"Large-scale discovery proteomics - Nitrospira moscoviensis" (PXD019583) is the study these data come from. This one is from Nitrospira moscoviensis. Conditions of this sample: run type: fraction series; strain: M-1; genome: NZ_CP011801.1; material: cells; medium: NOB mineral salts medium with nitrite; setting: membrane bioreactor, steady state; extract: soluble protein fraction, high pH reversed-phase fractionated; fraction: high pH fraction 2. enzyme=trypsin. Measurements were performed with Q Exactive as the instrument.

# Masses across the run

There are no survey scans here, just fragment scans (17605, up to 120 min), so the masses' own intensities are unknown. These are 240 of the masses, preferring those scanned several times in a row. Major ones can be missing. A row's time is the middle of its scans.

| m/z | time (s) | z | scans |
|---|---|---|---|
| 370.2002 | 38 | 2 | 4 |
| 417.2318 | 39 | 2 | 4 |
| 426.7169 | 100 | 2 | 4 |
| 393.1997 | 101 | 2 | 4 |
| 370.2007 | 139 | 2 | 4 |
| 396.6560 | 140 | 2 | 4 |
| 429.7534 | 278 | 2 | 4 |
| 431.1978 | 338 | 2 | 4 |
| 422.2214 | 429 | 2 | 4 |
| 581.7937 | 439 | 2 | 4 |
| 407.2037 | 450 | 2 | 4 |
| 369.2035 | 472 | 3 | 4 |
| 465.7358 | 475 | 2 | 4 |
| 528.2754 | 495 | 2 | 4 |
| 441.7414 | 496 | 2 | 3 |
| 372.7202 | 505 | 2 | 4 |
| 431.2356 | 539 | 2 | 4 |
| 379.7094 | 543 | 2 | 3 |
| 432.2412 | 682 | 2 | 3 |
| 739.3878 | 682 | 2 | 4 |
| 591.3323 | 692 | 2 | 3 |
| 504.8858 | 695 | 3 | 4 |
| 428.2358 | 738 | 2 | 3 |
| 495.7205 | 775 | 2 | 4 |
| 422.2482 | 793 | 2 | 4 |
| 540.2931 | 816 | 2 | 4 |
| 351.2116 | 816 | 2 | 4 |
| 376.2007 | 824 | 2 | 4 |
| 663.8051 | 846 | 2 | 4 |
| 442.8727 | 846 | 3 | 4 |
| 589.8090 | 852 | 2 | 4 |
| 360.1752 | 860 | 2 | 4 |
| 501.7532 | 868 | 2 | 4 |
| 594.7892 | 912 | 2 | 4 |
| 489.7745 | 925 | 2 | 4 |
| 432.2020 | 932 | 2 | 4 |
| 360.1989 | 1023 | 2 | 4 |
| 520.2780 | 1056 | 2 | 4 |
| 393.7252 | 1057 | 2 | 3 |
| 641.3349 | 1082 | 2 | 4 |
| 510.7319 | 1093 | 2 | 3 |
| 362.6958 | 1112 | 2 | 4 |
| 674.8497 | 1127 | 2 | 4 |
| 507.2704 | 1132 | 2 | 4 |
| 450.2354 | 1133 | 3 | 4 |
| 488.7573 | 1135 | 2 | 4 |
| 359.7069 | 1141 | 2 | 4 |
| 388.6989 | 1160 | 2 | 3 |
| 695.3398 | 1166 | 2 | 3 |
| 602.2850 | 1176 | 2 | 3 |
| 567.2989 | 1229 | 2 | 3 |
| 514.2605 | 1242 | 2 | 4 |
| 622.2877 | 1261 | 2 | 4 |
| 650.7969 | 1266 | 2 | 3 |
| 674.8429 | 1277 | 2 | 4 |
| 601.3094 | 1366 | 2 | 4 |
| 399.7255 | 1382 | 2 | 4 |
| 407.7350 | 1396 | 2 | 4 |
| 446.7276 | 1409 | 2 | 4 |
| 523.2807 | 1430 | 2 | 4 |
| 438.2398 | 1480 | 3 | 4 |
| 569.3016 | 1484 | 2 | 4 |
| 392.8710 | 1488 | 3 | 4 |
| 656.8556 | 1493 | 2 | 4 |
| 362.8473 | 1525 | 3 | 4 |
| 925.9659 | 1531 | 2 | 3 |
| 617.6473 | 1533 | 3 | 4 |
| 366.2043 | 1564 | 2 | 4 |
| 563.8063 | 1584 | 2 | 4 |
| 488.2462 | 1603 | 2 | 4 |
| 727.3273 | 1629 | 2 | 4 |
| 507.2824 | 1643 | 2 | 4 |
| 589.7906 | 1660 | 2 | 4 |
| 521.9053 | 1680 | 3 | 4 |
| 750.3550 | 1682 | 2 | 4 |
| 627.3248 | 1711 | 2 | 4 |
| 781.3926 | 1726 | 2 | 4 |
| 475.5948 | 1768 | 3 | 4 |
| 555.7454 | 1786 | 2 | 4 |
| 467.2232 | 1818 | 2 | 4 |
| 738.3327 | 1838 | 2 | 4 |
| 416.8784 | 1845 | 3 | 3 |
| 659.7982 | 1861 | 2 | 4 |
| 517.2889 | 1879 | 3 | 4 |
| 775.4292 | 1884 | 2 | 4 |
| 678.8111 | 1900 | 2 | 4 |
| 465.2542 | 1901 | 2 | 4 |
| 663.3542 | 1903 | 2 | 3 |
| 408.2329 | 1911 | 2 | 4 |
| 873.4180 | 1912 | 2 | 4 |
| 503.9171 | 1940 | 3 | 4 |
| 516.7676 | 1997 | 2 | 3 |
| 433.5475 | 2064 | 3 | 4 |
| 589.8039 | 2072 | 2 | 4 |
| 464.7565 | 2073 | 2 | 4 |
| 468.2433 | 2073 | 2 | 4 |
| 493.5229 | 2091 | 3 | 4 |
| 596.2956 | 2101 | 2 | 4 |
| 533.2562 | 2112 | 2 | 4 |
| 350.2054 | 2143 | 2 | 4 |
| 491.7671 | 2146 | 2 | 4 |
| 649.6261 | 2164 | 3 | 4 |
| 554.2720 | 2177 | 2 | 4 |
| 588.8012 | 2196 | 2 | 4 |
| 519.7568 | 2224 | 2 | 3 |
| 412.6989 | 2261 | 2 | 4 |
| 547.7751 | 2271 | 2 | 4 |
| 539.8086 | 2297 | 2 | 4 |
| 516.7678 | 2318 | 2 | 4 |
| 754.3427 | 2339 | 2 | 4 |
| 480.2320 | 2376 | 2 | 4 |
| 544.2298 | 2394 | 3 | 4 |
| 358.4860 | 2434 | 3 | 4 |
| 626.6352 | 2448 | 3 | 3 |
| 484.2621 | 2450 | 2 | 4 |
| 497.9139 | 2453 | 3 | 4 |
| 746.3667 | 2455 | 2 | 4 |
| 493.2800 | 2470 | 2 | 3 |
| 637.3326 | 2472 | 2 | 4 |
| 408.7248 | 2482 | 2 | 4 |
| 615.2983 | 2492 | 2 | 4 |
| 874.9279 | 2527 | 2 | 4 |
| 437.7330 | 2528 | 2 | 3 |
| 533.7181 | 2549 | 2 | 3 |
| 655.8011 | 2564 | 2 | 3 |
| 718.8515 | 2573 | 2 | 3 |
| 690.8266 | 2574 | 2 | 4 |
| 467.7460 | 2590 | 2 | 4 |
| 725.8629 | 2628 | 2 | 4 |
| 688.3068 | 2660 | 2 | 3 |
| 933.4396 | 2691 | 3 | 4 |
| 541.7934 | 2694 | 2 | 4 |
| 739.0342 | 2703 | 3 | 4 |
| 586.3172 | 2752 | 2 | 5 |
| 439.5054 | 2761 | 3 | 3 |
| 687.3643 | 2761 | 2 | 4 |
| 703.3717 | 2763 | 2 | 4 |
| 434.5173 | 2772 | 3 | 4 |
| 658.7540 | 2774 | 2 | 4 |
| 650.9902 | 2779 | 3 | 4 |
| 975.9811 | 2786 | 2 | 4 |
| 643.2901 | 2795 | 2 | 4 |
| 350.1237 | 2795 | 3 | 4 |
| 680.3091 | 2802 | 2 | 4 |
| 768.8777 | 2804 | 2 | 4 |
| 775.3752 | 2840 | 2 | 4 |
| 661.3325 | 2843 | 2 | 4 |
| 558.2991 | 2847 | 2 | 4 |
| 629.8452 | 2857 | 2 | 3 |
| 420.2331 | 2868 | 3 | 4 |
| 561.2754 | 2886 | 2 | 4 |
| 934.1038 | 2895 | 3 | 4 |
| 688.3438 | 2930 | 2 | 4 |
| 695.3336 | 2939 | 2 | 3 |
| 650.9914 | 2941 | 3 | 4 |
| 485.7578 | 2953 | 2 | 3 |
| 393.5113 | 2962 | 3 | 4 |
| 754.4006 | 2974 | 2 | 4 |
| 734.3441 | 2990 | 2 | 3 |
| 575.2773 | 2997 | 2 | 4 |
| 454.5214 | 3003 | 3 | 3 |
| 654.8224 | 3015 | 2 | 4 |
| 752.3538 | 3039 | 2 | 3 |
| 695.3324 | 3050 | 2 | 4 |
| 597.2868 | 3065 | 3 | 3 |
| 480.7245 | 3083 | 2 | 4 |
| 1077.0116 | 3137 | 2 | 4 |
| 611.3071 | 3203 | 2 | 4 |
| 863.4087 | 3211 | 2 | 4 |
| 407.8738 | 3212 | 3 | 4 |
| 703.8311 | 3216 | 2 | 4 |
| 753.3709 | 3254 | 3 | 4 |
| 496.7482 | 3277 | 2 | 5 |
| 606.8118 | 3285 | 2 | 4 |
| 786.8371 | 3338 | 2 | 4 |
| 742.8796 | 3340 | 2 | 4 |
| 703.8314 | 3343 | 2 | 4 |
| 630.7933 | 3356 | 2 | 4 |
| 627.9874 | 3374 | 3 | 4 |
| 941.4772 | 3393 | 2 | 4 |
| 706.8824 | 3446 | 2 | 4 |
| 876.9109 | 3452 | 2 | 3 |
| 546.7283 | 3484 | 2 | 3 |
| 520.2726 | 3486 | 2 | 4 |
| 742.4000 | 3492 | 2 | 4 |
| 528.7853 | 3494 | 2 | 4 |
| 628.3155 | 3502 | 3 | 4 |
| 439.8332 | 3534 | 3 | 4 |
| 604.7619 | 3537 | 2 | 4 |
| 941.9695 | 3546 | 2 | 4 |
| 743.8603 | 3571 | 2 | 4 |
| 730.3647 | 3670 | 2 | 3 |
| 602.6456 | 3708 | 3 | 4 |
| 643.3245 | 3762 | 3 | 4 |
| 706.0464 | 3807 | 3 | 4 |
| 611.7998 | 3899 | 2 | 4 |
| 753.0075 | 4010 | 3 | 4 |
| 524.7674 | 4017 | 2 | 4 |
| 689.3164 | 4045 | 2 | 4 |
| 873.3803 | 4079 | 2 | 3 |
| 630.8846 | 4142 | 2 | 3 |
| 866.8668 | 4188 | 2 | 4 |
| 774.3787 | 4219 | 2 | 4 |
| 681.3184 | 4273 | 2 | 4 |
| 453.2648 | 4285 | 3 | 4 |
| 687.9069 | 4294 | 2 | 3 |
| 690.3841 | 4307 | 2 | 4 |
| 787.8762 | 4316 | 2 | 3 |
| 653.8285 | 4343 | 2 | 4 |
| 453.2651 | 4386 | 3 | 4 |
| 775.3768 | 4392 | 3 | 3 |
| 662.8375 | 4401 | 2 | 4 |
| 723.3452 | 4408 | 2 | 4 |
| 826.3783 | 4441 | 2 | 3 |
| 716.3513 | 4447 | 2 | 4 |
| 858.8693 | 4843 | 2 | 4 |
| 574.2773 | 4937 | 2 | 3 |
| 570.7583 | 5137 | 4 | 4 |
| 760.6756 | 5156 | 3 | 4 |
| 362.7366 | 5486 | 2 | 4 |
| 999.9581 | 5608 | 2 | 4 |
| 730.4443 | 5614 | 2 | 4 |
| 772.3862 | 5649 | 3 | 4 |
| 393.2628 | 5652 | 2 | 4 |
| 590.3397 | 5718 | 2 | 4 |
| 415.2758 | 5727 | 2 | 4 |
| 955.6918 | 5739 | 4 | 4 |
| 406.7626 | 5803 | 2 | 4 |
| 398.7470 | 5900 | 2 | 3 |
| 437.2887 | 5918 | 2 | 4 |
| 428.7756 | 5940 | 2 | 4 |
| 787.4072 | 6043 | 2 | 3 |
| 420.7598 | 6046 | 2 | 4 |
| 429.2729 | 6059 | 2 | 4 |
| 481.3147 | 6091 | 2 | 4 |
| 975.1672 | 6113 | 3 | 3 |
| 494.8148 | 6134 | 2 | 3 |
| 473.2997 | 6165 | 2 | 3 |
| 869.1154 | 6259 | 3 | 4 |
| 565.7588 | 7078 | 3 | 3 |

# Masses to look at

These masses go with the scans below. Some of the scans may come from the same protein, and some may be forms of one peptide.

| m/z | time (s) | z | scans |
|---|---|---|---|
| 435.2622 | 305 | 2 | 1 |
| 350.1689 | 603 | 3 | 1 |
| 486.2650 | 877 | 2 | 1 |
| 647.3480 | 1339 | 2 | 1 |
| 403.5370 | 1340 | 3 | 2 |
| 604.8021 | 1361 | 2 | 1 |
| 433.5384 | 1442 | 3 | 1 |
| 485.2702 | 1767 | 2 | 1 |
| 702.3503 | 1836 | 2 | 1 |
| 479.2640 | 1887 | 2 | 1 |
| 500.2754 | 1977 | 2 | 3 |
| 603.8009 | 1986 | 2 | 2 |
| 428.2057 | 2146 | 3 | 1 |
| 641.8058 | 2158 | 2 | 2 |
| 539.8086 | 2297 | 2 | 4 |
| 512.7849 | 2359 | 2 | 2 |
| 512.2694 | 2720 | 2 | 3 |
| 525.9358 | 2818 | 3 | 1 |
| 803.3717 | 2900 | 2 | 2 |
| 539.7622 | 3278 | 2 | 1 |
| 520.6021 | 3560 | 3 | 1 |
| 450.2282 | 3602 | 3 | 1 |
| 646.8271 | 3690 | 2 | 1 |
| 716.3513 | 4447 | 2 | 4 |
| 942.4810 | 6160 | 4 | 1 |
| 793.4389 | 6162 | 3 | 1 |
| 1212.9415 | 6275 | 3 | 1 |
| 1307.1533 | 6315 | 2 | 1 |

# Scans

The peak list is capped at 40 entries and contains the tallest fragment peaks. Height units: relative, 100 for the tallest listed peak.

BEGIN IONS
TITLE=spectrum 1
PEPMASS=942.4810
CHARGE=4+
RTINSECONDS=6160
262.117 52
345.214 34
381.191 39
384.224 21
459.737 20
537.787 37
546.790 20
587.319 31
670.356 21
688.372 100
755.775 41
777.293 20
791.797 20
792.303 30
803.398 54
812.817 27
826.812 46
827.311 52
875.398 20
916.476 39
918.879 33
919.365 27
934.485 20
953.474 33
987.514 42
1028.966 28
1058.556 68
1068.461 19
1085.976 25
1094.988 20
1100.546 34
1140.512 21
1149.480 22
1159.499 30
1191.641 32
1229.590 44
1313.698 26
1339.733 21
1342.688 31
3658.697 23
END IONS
Sequence: KDHGLQAALASVFPIPDYNNTAVLEFSSYTLGTPK selected as M+2 - tentative, 55%
Source protein: DNA-directed RNA polymerase subunit beta (rpoB, A0A0K2GAJ6), if the peptide is right
Assigned peaks:
y3: 345.214
b3: 381.191
y4-H2O: 384.224
b11-H2O++: 537.787
b11++: 546.790
b12-H2O++: 587.319
b8-H2O: 803.398
y9: 953.474
b10-H2O: 987.514
y10: 1100.546
b12: 1191.641
y11: 1229.590
y12: 1342.688

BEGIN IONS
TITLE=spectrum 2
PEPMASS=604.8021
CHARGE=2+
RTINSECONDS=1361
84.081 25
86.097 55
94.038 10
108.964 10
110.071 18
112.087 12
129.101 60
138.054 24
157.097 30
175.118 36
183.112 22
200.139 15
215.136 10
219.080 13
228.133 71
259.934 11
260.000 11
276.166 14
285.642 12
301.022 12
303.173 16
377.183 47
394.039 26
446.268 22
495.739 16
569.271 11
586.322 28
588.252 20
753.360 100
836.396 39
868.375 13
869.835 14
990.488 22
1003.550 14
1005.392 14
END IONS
Sequence: AGVLDPSHEAGR - confident, 99%
Source protein: Uncharacterized protein (NITMOv2_2378, A0A0K2GCW5)
Assigned peaks:
immonium L/I: 86.097
immonium H: 110.071
immonium R-NH3: 112.087
int. GV-CO: 129.101
int. GV: 157.097
y1: 175.118
a3: 200.139
b3: 228.133
y3: 303.173
y7++: 377.183
y5: 569.271
y7: 753.360
y8: 868.375

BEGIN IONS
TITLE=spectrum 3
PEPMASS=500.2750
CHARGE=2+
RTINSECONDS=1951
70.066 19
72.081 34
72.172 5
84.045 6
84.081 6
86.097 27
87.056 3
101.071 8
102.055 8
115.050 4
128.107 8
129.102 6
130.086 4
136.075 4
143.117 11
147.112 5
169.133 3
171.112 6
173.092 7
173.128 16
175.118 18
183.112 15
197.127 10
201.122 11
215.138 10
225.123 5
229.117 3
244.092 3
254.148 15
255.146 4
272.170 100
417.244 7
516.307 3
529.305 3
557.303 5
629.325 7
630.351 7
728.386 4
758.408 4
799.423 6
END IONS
Sequence: VTAVEIDPR - confident, 99%
Source protein: Ribosomal RNA small subunit methyltransferase A (rsmA, A0A0K2G7J8)
Assigned peaks:
immonium P: 70.066
immonium V: 72.081
immonium E-H2O: 84.045
immonium L/I: 86.097
immonium E: 102.055
int. AV-CO: 143.117
int. AV: 171.112
int. TA: 173.092
a2: 173.128
y1: 175.118
b2-H2O: 183.112
b2: 201.122
int. VE: 229.117
b3-H2O: 254.148
y2-NH3: 255.146
y2: 272.170
y5: 629.325
b7: 728.386
y7: 799.423

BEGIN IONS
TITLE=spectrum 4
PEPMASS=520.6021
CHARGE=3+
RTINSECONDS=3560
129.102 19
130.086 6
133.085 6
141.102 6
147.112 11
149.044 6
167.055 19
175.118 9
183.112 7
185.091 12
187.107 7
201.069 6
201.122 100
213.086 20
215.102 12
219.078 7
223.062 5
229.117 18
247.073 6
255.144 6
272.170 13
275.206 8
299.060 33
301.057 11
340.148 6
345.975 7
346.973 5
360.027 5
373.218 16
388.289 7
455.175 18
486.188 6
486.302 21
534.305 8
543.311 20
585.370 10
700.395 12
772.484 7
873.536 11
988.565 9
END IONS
Sequence: DLMDPDTGDVILKK - confident, 99%
Source protein: DNA-directed RNA polymerase subunit beta (rpoB, A0A0K2GAJ6)
Assigned peaks:
y1-H2O: 129.102
y1-NH3: 130.086
y1: 147.112
a2: 201.122
b2: 229.117
y2: 275.206
y3: 388.289
y10-H2O++: 534.305
y10++: 543.311
y7: 772.484
y8: 873.536
y9: 988.565

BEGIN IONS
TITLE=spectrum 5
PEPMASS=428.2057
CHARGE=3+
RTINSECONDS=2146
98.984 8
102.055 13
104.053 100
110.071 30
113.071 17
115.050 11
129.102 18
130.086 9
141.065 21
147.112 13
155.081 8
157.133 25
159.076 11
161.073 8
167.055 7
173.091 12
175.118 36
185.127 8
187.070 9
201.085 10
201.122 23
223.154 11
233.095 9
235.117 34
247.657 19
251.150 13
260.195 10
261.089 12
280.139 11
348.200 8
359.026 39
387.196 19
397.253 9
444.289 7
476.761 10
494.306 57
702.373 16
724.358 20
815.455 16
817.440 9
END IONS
Sequence: GGMEALDDPHIK - confident, 99%
Source protein: ATP citrate lyase, alpha subunit (aclA, A0A0K2G940)
Assigned peaks:
immonium E: 102.055
immonium M: 104.053
immonium H: 110.071
b2: 115.050
y1-H2O: 129.102
y1-NH3: 130.086
y1: 147.112
y4++: 247.657
y2: 260.195
int. PHI: 348.200
y3: 397.253
y4: 494.306
y6: 724.358

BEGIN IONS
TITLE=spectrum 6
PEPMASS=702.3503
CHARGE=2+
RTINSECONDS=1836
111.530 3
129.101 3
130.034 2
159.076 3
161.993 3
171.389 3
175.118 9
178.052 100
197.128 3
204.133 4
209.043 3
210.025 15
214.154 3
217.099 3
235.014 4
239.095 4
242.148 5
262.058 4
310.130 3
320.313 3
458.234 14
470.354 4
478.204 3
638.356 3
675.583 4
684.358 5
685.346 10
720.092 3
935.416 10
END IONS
Sequence: QLNLPHQDPADR - fairly confident, 90%
Source protein: PIN domain-containing protein (NITMOv2_4423, A0A0K2GIK8)
Assigned peaks:
y1: 175.118
a2: 214.154
b2: 242.148
y4: 458.234
y8: 935.416

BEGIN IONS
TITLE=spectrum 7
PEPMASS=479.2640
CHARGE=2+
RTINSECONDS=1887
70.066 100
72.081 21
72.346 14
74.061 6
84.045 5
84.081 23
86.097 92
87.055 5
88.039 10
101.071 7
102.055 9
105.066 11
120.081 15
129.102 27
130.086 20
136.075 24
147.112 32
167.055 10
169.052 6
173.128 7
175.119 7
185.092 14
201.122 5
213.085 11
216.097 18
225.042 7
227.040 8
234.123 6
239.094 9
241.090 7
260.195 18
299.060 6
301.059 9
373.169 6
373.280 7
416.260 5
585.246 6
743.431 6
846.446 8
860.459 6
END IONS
Sequence: PDTGDVILK - confident, 99%
Source protein: DNA-directed RNA polymerase subunit beta (rpoB, A0A0K2GAJ6)
Assigned peaks:
immonium P: 70.066
immonium V: 72.081
immonium T: 74.061
immonium K-NH3: 84.081
immonium L/I: 86.097
immonium D: 88.039
y1-H2O: 129.102
y1-NH3: 130.086
y1: 147.112
a2: 185.092
b2: 213.085
y2: 260.195
int. TGDV: 373.169
y3: 373.280
b6: 585.246
y8: 860.459

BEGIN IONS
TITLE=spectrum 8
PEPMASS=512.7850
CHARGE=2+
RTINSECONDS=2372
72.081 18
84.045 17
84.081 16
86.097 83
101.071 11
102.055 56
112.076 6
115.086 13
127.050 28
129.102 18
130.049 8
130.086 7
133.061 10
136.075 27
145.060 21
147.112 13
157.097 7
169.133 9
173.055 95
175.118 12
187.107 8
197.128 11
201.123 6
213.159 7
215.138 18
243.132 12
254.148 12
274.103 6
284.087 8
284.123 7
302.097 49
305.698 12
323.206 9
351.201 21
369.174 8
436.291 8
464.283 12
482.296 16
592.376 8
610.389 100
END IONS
Sequence: GDELPPGVIK - fairly confident, 90%
Source protein: DNA-directed RNA polymerase subunit beta (rpoB, A0A0K2GAJ6)
Assigned peaks:
immonium V: 72.081
immonium E-H2O: 84.045
immonium K-NH3: 84.081
immonium L/I: 86.097
immonium E: 102.055
y1-H2O: 129.102
y1-NH3: 130.086
a2: 145.060
y1: 147.112
int. GV: 157.097
b2: 173.055
int. VI: 213.159
int. EL-CO: 215.138
int. EL: 243.132
int. PGV: 254.148
a3: 274.103
b3-H2O: 284.087
b3: 302.097
y6++: 305.698
int. PPGV: 351.201
int. PPGVI: 464.283
y6: 610.389

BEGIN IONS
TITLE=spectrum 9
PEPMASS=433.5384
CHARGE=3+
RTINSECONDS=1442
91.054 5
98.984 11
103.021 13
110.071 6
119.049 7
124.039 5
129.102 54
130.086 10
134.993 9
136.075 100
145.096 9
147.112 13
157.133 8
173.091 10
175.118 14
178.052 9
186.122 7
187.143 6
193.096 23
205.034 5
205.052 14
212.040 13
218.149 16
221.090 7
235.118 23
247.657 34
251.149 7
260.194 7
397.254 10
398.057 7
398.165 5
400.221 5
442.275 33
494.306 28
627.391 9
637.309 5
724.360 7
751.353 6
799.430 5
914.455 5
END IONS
Relative to scan 5, this peptide measures about 16.00 Da heavier. The peaks in common include that scan's y1, y2, y3, y4, y4++ and y6.
Sequence: GGM[+15.9949]EALDDPHIK - fairly confident, 90%
Source protein: ATP citrate lyase, alpha subunit (aclA, A0A0K2G940)
Assigned peaks:
immonium H: 110.071
y1-H2O: 129.102
y1-NH3: 130.086
y1: 147.112
y4++: 247.657
y2: 260.194
y3: 397.254
b5-CH4SO: 398.165
y4: 494.306
y6: 724.360

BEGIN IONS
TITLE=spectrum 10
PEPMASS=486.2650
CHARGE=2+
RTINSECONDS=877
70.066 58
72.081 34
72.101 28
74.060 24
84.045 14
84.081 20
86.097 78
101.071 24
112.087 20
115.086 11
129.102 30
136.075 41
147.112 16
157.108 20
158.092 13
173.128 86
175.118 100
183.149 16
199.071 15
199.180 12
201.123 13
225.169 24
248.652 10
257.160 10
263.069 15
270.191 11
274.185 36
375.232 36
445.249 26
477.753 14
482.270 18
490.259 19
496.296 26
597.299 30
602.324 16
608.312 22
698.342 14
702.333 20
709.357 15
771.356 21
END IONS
Sequence: RLPDDTVR - confident, 99%
Source protein: DNA-directed RNA polymerase subunit beta (rpoB, A0A0K2GAJ6)
Assigned peaks:
immonium P: 70.066
immonium V: 72.081
immonium T: 74.060
immonium L/I: 86.097
immonium R-NH3: 112.087
y1-H2O: 157.108
y1-NH3: 158.092
int. TV-CO: 173.128
y1: 175.118
int. TV: 201.123
y2-NH3: 257.160
b2: 270.191
y2: 274.185
y3: 375.232
precursor-NH3++: 477.753
b4: 482.270
y4: 490.259
b5: 597.299
b6: 698.342
y6: 702.333

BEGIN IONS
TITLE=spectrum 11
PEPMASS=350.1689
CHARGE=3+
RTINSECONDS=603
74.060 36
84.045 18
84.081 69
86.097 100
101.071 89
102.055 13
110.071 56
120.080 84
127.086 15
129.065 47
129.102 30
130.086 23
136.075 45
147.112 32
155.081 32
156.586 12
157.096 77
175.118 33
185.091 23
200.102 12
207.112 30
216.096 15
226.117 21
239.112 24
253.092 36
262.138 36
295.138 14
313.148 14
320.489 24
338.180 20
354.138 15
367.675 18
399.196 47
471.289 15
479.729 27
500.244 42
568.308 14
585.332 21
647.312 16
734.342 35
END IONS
Sequence: SPGASFTHDK selected as M+2 - confident, 99%
Source protein: DNA-directed RNA polymerase subunit beta (rpoB, A0A0K2GAJ6)
Assigned peaks:
y1++: 74.060
immonium K-NH3: 84.081
int. GA-CO: 101.071
immonium H: 110.071
immonium F: 120.080
int. PG-CO: 127.086
int. GA: 129.065
y1-H2O: 129.102
y1-NH3: 130.086
y1: 147.112
int. PG: 155.081
a2: 157.096
b2: 185.091
y3++: 200.102
int. GAS: 216.096
int. PGA: 226.117
int. TH: 239.112
int. HD: 253.092
y2: 262.138
b4-H2O: 295.138
b4: 313.148
y9+++: 320.489
int. THD: 354.138
y6++: 367.675
y3: 399.196
y4: 500.244
y5: 647.312
y6: 734.342

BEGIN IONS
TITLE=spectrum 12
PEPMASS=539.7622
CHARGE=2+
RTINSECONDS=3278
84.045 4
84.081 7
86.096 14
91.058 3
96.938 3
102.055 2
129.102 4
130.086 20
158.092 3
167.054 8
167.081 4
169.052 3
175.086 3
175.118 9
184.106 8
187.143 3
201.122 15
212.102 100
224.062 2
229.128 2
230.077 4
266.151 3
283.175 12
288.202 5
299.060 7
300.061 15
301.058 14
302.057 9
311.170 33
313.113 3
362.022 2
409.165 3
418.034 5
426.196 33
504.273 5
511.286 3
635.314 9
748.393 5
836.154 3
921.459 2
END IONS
Sequence: DNTLMSELR - confident, 99%
Source protein: Porin (NITMOv2_4763, A0A0K2GKH6)
Assigned peaks:
immonium E-H2O: 84.045
immonium L/I: 86.096
immonium E: 102.055
y1-NH3: 158.092
y1: 175.118
b2: 230.077
y2: 288.202
b3-H2O: 313.113
b4-H2O: 426.196
y4: 504.273
y5: 635.314
y6: 748.393

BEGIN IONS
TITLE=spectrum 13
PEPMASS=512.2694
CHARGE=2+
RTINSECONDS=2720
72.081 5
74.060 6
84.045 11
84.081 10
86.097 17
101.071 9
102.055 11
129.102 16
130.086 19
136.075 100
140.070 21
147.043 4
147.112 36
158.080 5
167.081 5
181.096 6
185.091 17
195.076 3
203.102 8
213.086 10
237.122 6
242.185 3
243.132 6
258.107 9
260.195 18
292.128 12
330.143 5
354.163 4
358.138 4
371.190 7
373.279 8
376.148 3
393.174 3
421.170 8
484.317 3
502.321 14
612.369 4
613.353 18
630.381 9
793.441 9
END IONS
Sequence: ETYQELLK - confident, 99%
Source protein: ATP citrate lyase, alpha subunit (aclA, A0A0K2G940)
Assigned peaks:
immonium T: 74.060
immonium E-H2O: 84.045
immonium K-NH3: 84.081
immonium L/I: 86.097
immonium Q: 101.071
a1: 102.055
y1-H2O: 129.102
y1-NH3: 130.086
immonium Y: 136.075
y1: 147.112
a2: 203.102
b2-H2O: 213.086
y2-H2O: 242.185
int. EL: 243.132
int. QE: 258.107
y2: 260.195
int. YQ: 292.128
int. QEL: 371.190
y3: 373.279
b3-H2O: 376.148
int. TYQ: 393.174
int. YQE: 421.170
y4: 502.321
y5-H2O: 612.369
y5-NH3: 613.353
y5: 630.381
y6: 793.441

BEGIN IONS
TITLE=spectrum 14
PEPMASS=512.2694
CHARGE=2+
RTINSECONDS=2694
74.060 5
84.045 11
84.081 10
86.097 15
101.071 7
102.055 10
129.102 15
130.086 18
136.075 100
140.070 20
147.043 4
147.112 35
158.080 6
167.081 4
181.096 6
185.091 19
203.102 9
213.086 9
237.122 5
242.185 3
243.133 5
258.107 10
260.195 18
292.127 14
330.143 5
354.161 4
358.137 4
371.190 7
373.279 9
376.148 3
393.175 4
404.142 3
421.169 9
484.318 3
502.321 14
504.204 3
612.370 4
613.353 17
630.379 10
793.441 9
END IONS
Same precursor as scan 13 and at about the same time. Recurring here: that scan's y1, y2, y3, y4, y5 and y6.
Sequence: ETYQELLK - confident, 99%
Source protein: ATP citrate lyase, alpha subunit (aclA, A0A0K2G940)
Assigned peaks:
immonium T: 74.060
immonium E-H2O: 84.045
immonium K-NH3: 84.081
immonium L/I: 86.097
immonium Q: 101.071
a1: 102.055
y1-H2O: 129.102
y1-NH3: 130.086
immonium Y: 136.075
y1: 147.112
a2: 203.102
b2-H2O: 213.086
y2-H2O: 242.185
int. EL: 243.133
int. QE: 258.107
y2: 260.195
int. YQ: 292.127
int. QEL: 371.190
y3: 373.279
b3-H2O: 376.148
int. TYQ: 393.175
int. YQE: 421.169
y4: 502.321
b4-H2O: 504.204
y5-H2O: 612.370
y5-NH3: 613.353
y5: 630.379
y6: 793.441

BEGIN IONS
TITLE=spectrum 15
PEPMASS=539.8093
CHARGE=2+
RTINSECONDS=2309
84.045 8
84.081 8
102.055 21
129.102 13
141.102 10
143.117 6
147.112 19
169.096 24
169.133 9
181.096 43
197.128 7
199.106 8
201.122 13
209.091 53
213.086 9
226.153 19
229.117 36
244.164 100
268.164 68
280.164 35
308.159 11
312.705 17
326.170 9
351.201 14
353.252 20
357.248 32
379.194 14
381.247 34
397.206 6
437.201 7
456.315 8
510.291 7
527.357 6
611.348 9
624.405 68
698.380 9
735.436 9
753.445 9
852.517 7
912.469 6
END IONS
Sequence: EPVEPAVLPK - confident, 99%
Source protein: ATP citrate lyase, alpha subunit (aclA, A0A0K2G940)
Assigned peaks:
immonium E-H2O: 84.045
immonium K-NH3: 84.081
a1: 102.055
y1-H2O: 129.102
int. PA-CO: 141.102
y1: 147.112
int. PA: 169.096
int. PV-CO: 169.133
int. PV: 197.128
a2: 199.106
int. VE-CO: 201.122
b2-H2O: 209.091
y2-H2O: 226.153
int. VE: 229.117
y2: 244.164
int. PAV: 268.164
b3-H2O: 308.159
y6++: 312.705
b3: 326.170
y3: 357.248
int. PAVL: 381.247
int. VEPA: 397.206
b4-H2O: 437.201
y4: 456.315
y5: 527.357
y6: 624.405
y7-H2O: 735.436
y7: 753.445
y8: 852.517

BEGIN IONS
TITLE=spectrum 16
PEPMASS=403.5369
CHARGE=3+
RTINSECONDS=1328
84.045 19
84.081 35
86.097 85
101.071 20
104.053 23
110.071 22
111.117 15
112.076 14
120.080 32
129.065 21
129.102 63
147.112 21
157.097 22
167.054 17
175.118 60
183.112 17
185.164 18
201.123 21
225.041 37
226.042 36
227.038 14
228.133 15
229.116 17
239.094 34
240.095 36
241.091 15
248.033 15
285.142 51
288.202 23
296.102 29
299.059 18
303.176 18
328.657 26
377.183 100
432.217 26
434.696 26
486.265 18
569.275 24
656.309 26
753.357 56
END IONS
The same neutral mass as scan 2, in a different charge state. Recurring here: that scan's b3, y1, y3, y5, y7 and y7++.
Sequence: AGVLDPSHEAGR - confident, 99%
Source protein: Uncharacterized protein (NITMOv2_2378, A0A0K2GCW5)
Assigned peaks:
immonium E-H2O: 84.045
immonium L/I: 86.097
a2: 101.071
immonium H: 110.071
b2: 129.065
int. GV-CO: 129.102
int. GV: 157.097
y1: 175.118
int. LD-CO: 201.123
b3: 228.133
int. LD: 229.116
y5++: 285.142
y3: 303.176
y6++: 328.657
y7++: 377.183
y4: 432.217
y8++: 434.696
y5: 569.275
y6: 656.309
y7: 753.357

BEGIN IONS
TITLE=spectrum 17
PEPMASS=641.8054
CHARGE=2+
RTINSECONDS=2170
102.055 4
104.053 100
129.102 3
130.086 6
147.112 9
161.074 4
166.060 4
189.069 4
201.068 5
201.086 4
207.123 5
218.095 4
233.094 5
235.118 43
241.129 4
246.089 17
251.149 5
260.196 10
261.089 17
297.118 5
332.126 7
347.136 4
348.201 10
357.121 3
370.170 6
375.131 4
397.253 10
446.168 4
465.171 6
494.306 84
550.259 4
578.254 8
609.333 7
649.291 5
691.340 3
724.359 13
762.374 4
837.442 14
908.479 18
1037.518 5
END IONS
The same neutral mass as scan 5, in a different charge state and at about the same time. Recurring here: that scan's y1, y2, y3, y4 and y6.
Sequence: GGMEALDDPHIK - confident, 99%
Source protein: ATP citrate lyase, alpha subunit (aclA, A0A0K2G940)
Assigned peaks:
immonium E: 102.055
immonium M: 104.053
y1-H2O: 129.102
y1-NH3: 130.086
y1: 147.112
int. GM-CO: 161.074
int. GM: 189.069
int. EA: 201.086
int. PH-CO: 207.123
a3: 218.095
int. ME-CO: 233.094
int. PH: 235.118
b3: 246.089
int. HI: 251.149
y2: 260.196
int. ME: 261.089
int. MEA: 332.126
a4: 347.136
int. PHI: 348.201
b4-H2O: 357.121
b4: 375.131
y3: 397.253
b5: 446.168
int. DDPH: 465.171
y4: 494.306
y5: 609.333
y6: 724.359
y7: 837.442
y8: 908.479
y9: 1037.518

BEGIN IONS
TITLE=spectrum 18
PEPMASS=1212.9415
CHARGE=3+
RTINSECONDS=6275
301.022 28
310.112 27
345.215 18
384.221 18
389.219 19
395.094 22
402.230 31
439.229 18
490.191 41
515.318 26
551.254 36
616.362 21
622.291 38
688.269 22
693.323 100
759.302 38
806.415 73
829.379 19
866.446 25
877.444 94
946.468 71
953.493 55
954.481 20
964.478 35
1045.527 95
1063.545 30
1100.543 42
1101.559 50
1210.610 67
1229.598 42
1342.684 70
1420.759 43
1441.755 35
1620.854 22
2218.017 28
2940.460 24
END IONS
Sequence: DHGLQAALASVFPIPDYNNTAVLEFSSYTLGTPK - confident, 99%
Source protein: DNA-directed RNA polymerase subunit beta (rpoB, A0A0K2GAJ6)
Assigned peaks:
b3: 310.112
y3: 345.215
y4-H2O: 384.221
y4: 402.230
b9++: 439.229
int. PDYN: 490.191
y5: 515.318
b5: 551.254
y6: 616.362
b6: 622.291
b7: 693.323
b8: 806.415
y8: 866.446
b9: 877.444
b10-H2O: 946.468
y9: 953.493
b10: 964.478
b11-H2O: 1045.527
b11: 1063.545
y10: 1100.543
b12: 1210.610
y11: 1229.598
y12: 1342.684
b14: 1420.759
y13: 1441.755

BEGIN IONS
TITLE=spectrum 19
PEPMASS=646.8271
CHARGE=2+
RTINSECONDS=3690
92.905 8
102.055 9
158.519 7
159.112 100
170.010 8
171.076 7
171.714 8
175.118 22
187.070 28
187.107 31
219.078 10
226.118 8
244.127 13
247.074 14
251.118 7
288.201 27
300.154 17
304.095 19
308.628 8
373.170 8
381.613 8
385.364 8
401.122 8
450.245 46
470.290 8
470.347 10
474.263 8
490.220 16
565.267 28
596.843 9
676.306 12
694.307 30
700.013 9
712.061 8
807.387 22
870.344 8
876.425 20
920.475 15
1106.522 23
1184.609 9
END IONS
Sequence: SVGELLEN[+0.9840]QFR - fairly confident, 95%
Source protein: DNA-directed RNA polymerase subunit beta (rpoB, A0A0K2GAJ6)
Assigned peaks:
immonium E: 102.055
a2: 159.112
y1: 175.118
int. GE: 187.070
b2: 187.107
b3-H2O: 226.118
b3: 244.127
int. GEL: 300.154
b4: 373.170
y3: 450.245
y4: 565.267
y5-H2O: 676.306
y5: 694.307
y6: 807.387
y7: 920.475
y9: 1106.522

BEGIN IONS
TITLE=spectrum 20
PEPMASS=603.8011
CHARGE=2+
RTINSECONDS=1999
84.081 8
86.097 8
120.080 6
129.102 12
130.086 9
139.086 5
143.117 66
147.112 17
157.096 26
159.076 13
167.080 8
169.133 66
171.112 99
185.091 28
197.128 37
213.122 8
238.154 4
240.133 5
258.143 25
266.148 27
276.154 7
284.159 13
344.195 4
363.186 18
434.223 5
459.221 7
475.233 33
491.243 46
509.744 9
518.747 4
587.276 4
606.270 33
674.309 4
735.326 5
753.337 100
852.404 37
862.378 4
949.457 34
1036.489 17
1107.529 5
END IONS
Sequence: VASPVFDGASEK - confident, 99%
Source protein: DNA-directed RNA polymerase subunit beta (rpoB, A0A0K2GAJ6)
Assigned peaks:
immonium K-NH3: 84.081
immonium F: 120.080
y1-H2O: 129.102
y1-NH3: 130.086
a2: 143.117
y1: 147.112
int. SP-CO: 157.096
int. AS: 159.076
int. SP-H2O: 167.080
int. PV-CO: 169.133
b2: 171.112
int. SP: 185.091
int. PV: 197.128
b3-H2O: 240.133
b3: 258.143
int. SPV-H2O: 266.148
y2: 276.154
int. SPV: 284.159
int. PVF: 344.195
y3: 363.186
y4: 434.223
int. PVFD: 459.221
y9++: 475.233
y5: 491.243
y10-H2O++: 509.744
y10++: 518.747
int. PVFDGA: 587.276
y6: 606.270
y7-H2O: 735.326
y7: 753.337
y8: 852.404
y9: 949.457
y10: 1036.489
y11: 1107.529

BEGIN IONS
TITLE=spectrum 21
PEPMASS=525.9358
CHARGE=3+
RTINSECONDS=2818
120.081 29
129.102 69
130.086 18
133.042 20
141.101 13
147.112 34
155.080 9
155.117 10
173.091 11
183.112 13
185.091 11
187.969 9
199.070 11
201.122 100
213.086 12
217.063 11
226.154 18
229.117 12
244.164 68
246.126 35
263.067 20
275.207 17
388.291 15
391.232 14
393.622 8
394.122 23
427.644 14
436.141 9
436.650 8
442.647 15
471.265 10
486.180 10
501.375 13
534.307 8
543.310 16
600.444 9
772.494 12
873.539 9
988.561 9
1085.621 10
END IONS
Relative to scan 4, this peptide measures about 16.00 Da heavier. Recurring here: scan 4's b2, y1, y2, y3, y7, y8, y9 and y10++.
Sequence: DLM[+15.9949]DPDTGDVILKK - confident, 99%
Source protein: DNA-directed RNA polymerase subunit beta (rpoB, A0A0K2GAJ6)
Assigned peaks:
y1-H2O: 129.102
y1-NH3: 130.086
y1: 147.112
a2: 201.122
b2: 229.117
y2: 275.207
y3: 388.291
int. PDTGD: 486.180
y4: 501.375
y10-H2O++: 534.307
y10++: 543.310
y5: 600.444
y7: 772.494
y8: 873.539
y9: 988.561
y10: 1085.621

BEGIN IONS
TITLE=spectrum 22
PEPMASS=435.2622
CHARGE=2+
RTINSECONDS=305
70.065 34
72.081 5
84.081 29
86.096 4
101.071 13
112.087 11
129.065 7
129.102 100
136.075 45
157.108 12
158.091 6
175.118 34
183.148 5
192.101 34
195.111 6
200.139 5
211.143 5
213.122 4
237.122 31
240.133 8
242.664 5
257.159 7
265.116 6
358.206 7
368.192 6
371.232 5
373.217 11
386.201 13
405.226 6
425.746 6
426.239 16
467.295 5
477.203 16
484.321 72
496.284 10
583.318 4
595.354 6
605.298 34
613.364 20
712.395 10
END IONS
Sequence: GAKEPLVR - confident, 99%
Source protein: DNA-directed RNA polymerase subunit beta (rpoB, A0A0K2GAJ6)
Assigned peaks:
immonium P: 70.065
immonium V: 72.081
immonium K-NH3: 84.081
immonium L/I: 86.096
a2: 101.071
immonium R-NH3: 112.087
b2: 129.065
y1-H2O: 157.108
y1-NH3: 158.091
y1: 175.118
b3-NH3: 240.133
y4++: 242.664
b3: 257.159
a4: 358.206
b4-H2O: 368.192
y6++: 371.232
b4: 386.201
y4-NH3: 467.295
y4: 484.321
y5-H2O: 595.354
y5: 613.364

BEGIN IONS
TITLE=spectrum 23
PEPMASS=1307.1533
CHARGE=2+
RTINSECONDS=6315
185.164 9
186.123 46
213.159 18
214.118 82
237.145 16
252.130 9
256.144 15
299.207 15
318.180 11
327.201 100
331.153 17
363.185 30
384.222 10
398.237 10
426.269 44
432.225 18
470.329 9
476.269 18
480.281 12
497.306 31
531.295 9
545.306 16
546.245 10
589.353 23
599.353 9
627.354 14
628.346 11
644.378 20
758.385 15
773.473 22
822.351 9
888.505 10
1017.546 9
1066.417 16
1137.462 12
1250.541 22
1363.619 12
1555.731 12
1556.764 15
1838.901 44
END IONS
Sequence: NVLVAFMPWGGYNFEDAILLSEK - confident, 99%
Source protein: DNA-directed RNA polymerase subunit beta (rpoB, A0A0K2GAJ6)
Assigned peaks:
int. VL-CO: 185.164
a2: 186.123
int. VL: 213.159
b2: 214.118
a3: 299.207
int. VAF: 318.180
b3: 327.201
y3: 363.185
b4: 426.269
y4: 476.269
b5-NH3: 480.281
b5: 497.306
y5: 589.353
b6-NH3: 627.354
b6: 644.378
b7-NH3: 758.385
y7: 773.473
y8: 888.505
y9: 1017.546
y16: 1838.901

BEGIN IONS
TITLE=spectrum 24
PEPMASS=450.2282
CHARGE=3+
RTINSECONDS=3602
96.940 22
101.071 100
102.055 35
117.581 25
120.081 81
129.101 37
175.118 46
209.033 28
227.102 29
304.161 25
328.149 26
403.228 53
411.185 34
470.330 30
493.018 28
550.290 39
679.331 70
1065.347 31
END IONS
Sequence: PETTLQEFVER - confident, 99%
Source protein: DNA-directed RNA polymerase subunit beta (rpoB, A0A0K2GAJ6)
Assigned peaks:
immonium Q: 101.071
immonium E: 102.055
immonium F: 120.081
y1: 175.118
b2: 227.102
y2: 304.161
b3: 328.149
y3: 403.228
b4-H2O: 411.185
y4: 550.290
y5: 679.331

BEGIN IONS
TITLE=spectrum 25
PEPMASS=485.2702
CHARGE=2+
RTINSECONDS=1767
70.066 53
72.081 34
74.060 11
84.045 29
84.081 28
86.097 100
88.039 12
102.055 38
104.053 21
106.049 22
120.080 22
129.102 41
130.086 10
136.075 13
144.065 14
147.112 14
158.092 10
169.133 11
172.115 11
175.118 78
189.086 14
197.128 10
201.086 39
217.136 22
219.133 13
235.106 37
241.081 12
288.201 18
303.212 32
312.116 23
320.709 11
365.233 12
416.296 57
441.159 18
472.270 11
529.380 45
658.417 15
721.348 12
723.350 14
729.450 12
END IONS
Sequence: [-17.0265]-QEAEIIKR - confident, 99%
Source protein: ATP citrate lyase, alpha subunit (aclA, A0A0K2G940)
Assigned peaks:
a1: 84.045
immonium K-NH3: 84.081
immonium L/I: 86.097
immonium E: 102.055
y1-NH3: 158.092
y1: 175.118
int. EA: 201.086
b2: 241.081
y2: 303.212
b3: 312.116
y5-H2O++: 320.709
y6++: 365.233
y3: 416.296
b4: 441.159
y4: 529.380
y5: 658.417

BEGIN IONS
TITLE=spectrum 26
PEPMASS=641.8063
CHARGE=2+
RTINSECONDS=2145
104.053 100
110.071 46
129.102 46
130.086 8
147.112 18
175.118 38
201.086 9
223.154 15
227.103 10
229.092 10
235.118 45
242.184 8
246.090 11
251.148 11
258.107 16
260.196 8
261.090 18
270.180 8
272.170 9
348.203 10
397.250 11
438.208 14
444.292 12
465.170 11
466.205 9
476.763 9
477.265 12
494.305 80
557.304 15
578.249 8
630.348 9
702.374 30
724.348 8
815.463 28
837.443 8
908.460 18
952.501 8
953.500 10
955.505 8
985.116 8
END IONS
Same precursor as scan 17 and at about the same time. Shared peaks include scan 17's b3, y1, y2, y3, y4 and y7.
Sequence: GGMEALDDPHIK - confident, 99%
Source protein: ATP citrate lyase, alpha subunit (aclA, A0A0K2G940)
Assigned peaks:
immonium M: 104.053
immonium H: 110.071
y1-H2O: 129.102
y1-NH3: 130.086
y1: 147.112
y2-H2O: 242.184
b3: 246.090
y2: 260.196
int. PHI: 348.203
y3: 397.250
int. DDPH: 465.170
y4: 494.305
y7: 837.443
Probably co-isolated: ADAAHIEEAVVR (2+, m/z 640.83): y1 175.118, b3 258.107, y4 444.292, b5 466.205, y6 702.374, y7 815.463

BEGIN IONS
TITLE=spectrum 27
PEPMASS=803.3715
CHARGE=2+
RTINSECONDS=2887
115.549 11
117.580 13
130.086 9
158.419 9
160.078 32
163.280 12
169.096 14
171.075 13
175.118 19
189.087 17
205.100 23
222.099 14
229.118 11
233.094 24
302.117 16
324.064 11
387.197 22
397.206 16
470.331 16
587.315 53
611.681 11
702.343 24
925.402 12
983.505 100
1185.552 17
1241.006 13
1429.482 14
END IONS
Sequence: unidentified

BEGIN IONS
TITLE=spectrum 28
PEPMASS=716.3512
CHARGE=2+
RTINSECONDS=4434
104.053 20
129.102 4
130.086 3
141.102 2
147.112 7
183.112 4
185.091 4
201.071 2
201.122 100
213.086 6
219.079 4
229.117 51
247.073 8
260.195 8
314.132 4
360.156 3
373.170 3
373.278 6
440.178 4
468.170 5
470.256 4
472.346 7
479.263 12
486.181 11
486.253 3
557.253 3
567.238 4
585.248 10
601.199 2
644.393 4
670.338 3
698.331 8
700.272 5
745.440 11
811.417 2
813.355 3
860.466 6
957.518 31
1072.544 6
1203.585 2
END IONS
Against scan 4, the neutral mass is about 128.10 Da lighter. Recurring here: scan 4's b2 and y1. Moved by the same mass, divided by the ion's charge: that scan's y3 to 260.195 (y2 here), y7 to 644.393 (y6 here), y8 to 745.440 (y7 here), y9 to 860.466 (y8 here), y10++ to 479.263 (y9++ here).
Sequence: DLMDPDTGDVILK - confident, 99%
Source protein: DNA-directed RNA polymerase subunit beta (rpoB, A0A0K2GAJ6)
Assigned peaks:
immonium M: 104.053
y1-H2O: 129.102
y1-NH3: 130.086
y1: 147.112
int. DP-CO: 185.091
a2: 201.122
int. DP: 213.086
int. MD-CO: 219.079
b2: 229.117
int. MD: 247.073
y2: 260.195
int. PDT: 314.132
b3: 360.156
int. TGDV: 373.170
y3: 373.278
y9-H2O++: 470.256
y4: 472.346
y9++: 479.263
int. PDTGD: 486.181
int. PDTGDV: 585.248
y6: 644.393
y7: 745.440
y8: 860.466
y9: 957.518
y10: 1072.544
y11: 1203.585

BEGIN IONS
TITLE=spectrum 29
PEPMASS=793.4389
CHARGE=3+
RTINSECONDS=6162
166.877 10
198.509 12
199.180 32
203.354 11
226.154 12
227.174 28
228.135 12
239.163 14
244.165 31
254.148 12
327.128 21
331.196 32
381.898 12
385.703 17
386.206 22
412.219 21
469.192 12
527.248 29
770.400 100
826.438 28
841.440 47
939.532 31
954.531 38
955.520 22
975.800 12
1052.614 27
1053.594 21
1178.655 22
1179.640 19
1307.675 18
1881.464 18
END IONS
Sequence: LLLDTHVFLWSVLAPDNLSPK - fairly confident, 90%
Source protein: PIN domain-containing protein (NITMOv2_4423, A0A0K2GIK8)
Assigned peaks:
a2: 199.180
y2-H2O: 226.154
b2: 227.174
int. NL: 228.135
y2: 244.165
int. PDN: 327.128
y3: 331.196
y7++: 385.703
y8-H2O++: 412.219
int. PDNLS: 527.248
y7: 770.400
y8: 841.440
b8: 939.532
y9: 954.531
b9: 1052.614
y10: 1053.594

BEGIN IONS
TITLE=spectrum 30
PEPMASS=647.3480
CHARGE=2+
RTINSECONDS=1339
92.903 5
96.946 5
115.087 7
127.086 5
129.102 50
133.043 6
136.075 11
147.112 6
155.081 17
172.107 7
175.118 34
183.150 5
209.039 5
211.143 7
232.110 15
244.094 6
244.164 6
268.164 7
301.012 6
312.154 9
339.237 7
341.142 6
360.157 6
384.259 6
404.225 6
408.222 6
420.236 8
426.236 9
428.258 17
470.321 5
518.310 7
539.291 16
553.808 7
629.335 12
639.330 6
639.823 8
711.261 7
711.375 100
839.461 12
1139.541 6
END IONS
Sequence: not identified

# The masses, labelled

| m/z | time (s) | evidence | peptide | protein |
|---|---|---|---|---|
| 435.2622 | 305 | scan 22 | GAKEPLVR | rpoB |
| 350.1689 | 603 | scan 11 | SPGASFTHDK selected as M+2 | rpoB |
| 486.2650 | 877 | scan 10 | RLPDDTVR | rpoB |
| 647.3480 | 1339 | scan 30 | unknown | - |
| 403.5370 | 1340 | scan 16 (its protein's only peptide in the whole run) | AGVLDPSHEAGR | Uncharacterized protein (A0A0K2GCW5) (rests on one peptide) |
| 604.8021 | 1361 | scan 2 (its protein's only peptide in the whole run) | AGVLDPSHEAGR | Uncharacterized protein (A0A0K2GCW5) (rests on one peptide) |
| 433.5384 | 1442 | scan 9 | GGM[+15.9949]EALDDPHIK | aclA |
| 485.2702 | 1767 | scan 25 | [-17.0265]-QEAEIIKR | aclA |
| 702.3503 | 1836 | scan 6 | QLNLPHQDPADR | PIN domain-containing protein (A0A0K2GIK8) |
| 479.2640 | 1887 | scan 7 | PDTGDVILK | rpoB |
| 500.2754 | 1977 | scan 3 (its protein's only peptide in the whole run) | VTAVEIDPR | rsmA (rests on one peptide) |
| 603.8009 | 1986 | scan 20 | VASPVFDGASEK | rpoB |
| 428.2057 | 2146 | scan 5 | GGMEALDDPHIK | aclA |
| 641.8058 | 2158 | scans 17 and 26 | GGMEALDDPHIK | aclA |
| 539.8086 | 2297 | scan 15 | EPVEPAVLPK | aclA |
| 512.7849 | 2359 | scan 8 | GDELPPGVIK | rpoB |
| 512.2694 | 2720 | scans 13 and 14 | ETYQELLK | aclA |
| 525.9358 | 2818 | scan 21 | DLM[+15.9949]DPDTGDVILKK | rpoB |
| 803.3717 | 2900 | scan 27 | unknown | - |
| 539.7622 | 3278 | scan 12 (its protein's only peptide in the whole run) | DNTLMSELR | Porin (A0A0K2GKH6) (rests on one peptide) |
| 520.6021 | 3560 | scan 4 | DLMDPDTGDVILKK | rpoB |
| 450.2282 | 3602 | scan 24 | PETTLQEFVER | rpoB |
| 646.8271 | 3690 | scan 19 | SVGELLEN[+0.9840]QFR | rpoB |
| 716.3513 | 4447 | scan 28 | DLMDPDTGDVILK | rpoB |
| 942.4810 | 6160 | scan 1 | KDHGLQAALASVFPIPDYNNTAVLEFSSYTLGTPK selected as M+2 (uncertain) | rpoB, if the peptide is right |
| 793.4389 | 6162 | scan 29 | LLLDTHVFLWSVLAPDNLSPK | PIN domain-containing protein (A0A0K2GIK8) |
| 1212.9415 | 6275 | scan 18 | DHGLQAALASVFPIPDYNNTAVLEFSSYTLGTPK | rpoB |
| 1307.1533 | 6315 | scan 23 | NVLVAFMPWGGYNFEDAILLSEK | rpoB |

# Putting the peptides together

- Scans 4, 7, 8, 10, 11, 18, 19, 20, 21, 22, 23, 24 and 28: 12 peptides of DNA-directed RNA polymerase subunit beta (rpoB, A0A0K2GAJ6). These scans cover residues 2-12, 50-83, 158-167, 265-272, 462-472, 807-829, 995-1008, 1019-1026, 1067-1076 and 1156-1167 of its 1318 residues. Scan 1 may belong here too.
- Scans 5, 9, 13, 14, 15, 17, 25 and 26: 4 peptides of ATP citrate lyase, alpha subunit (aclA, A0A0K2G940). These scans cover residues 94-105, 313-320, 326-335 and 400-407 of its 606 residues.
- Scans 6 and 29: 2 peptides of PIN domain-containing protein (NITMOv2_4423, A0A0K2GIK8). These scans cover residues 3-23 and 88-99 of its 131 residues.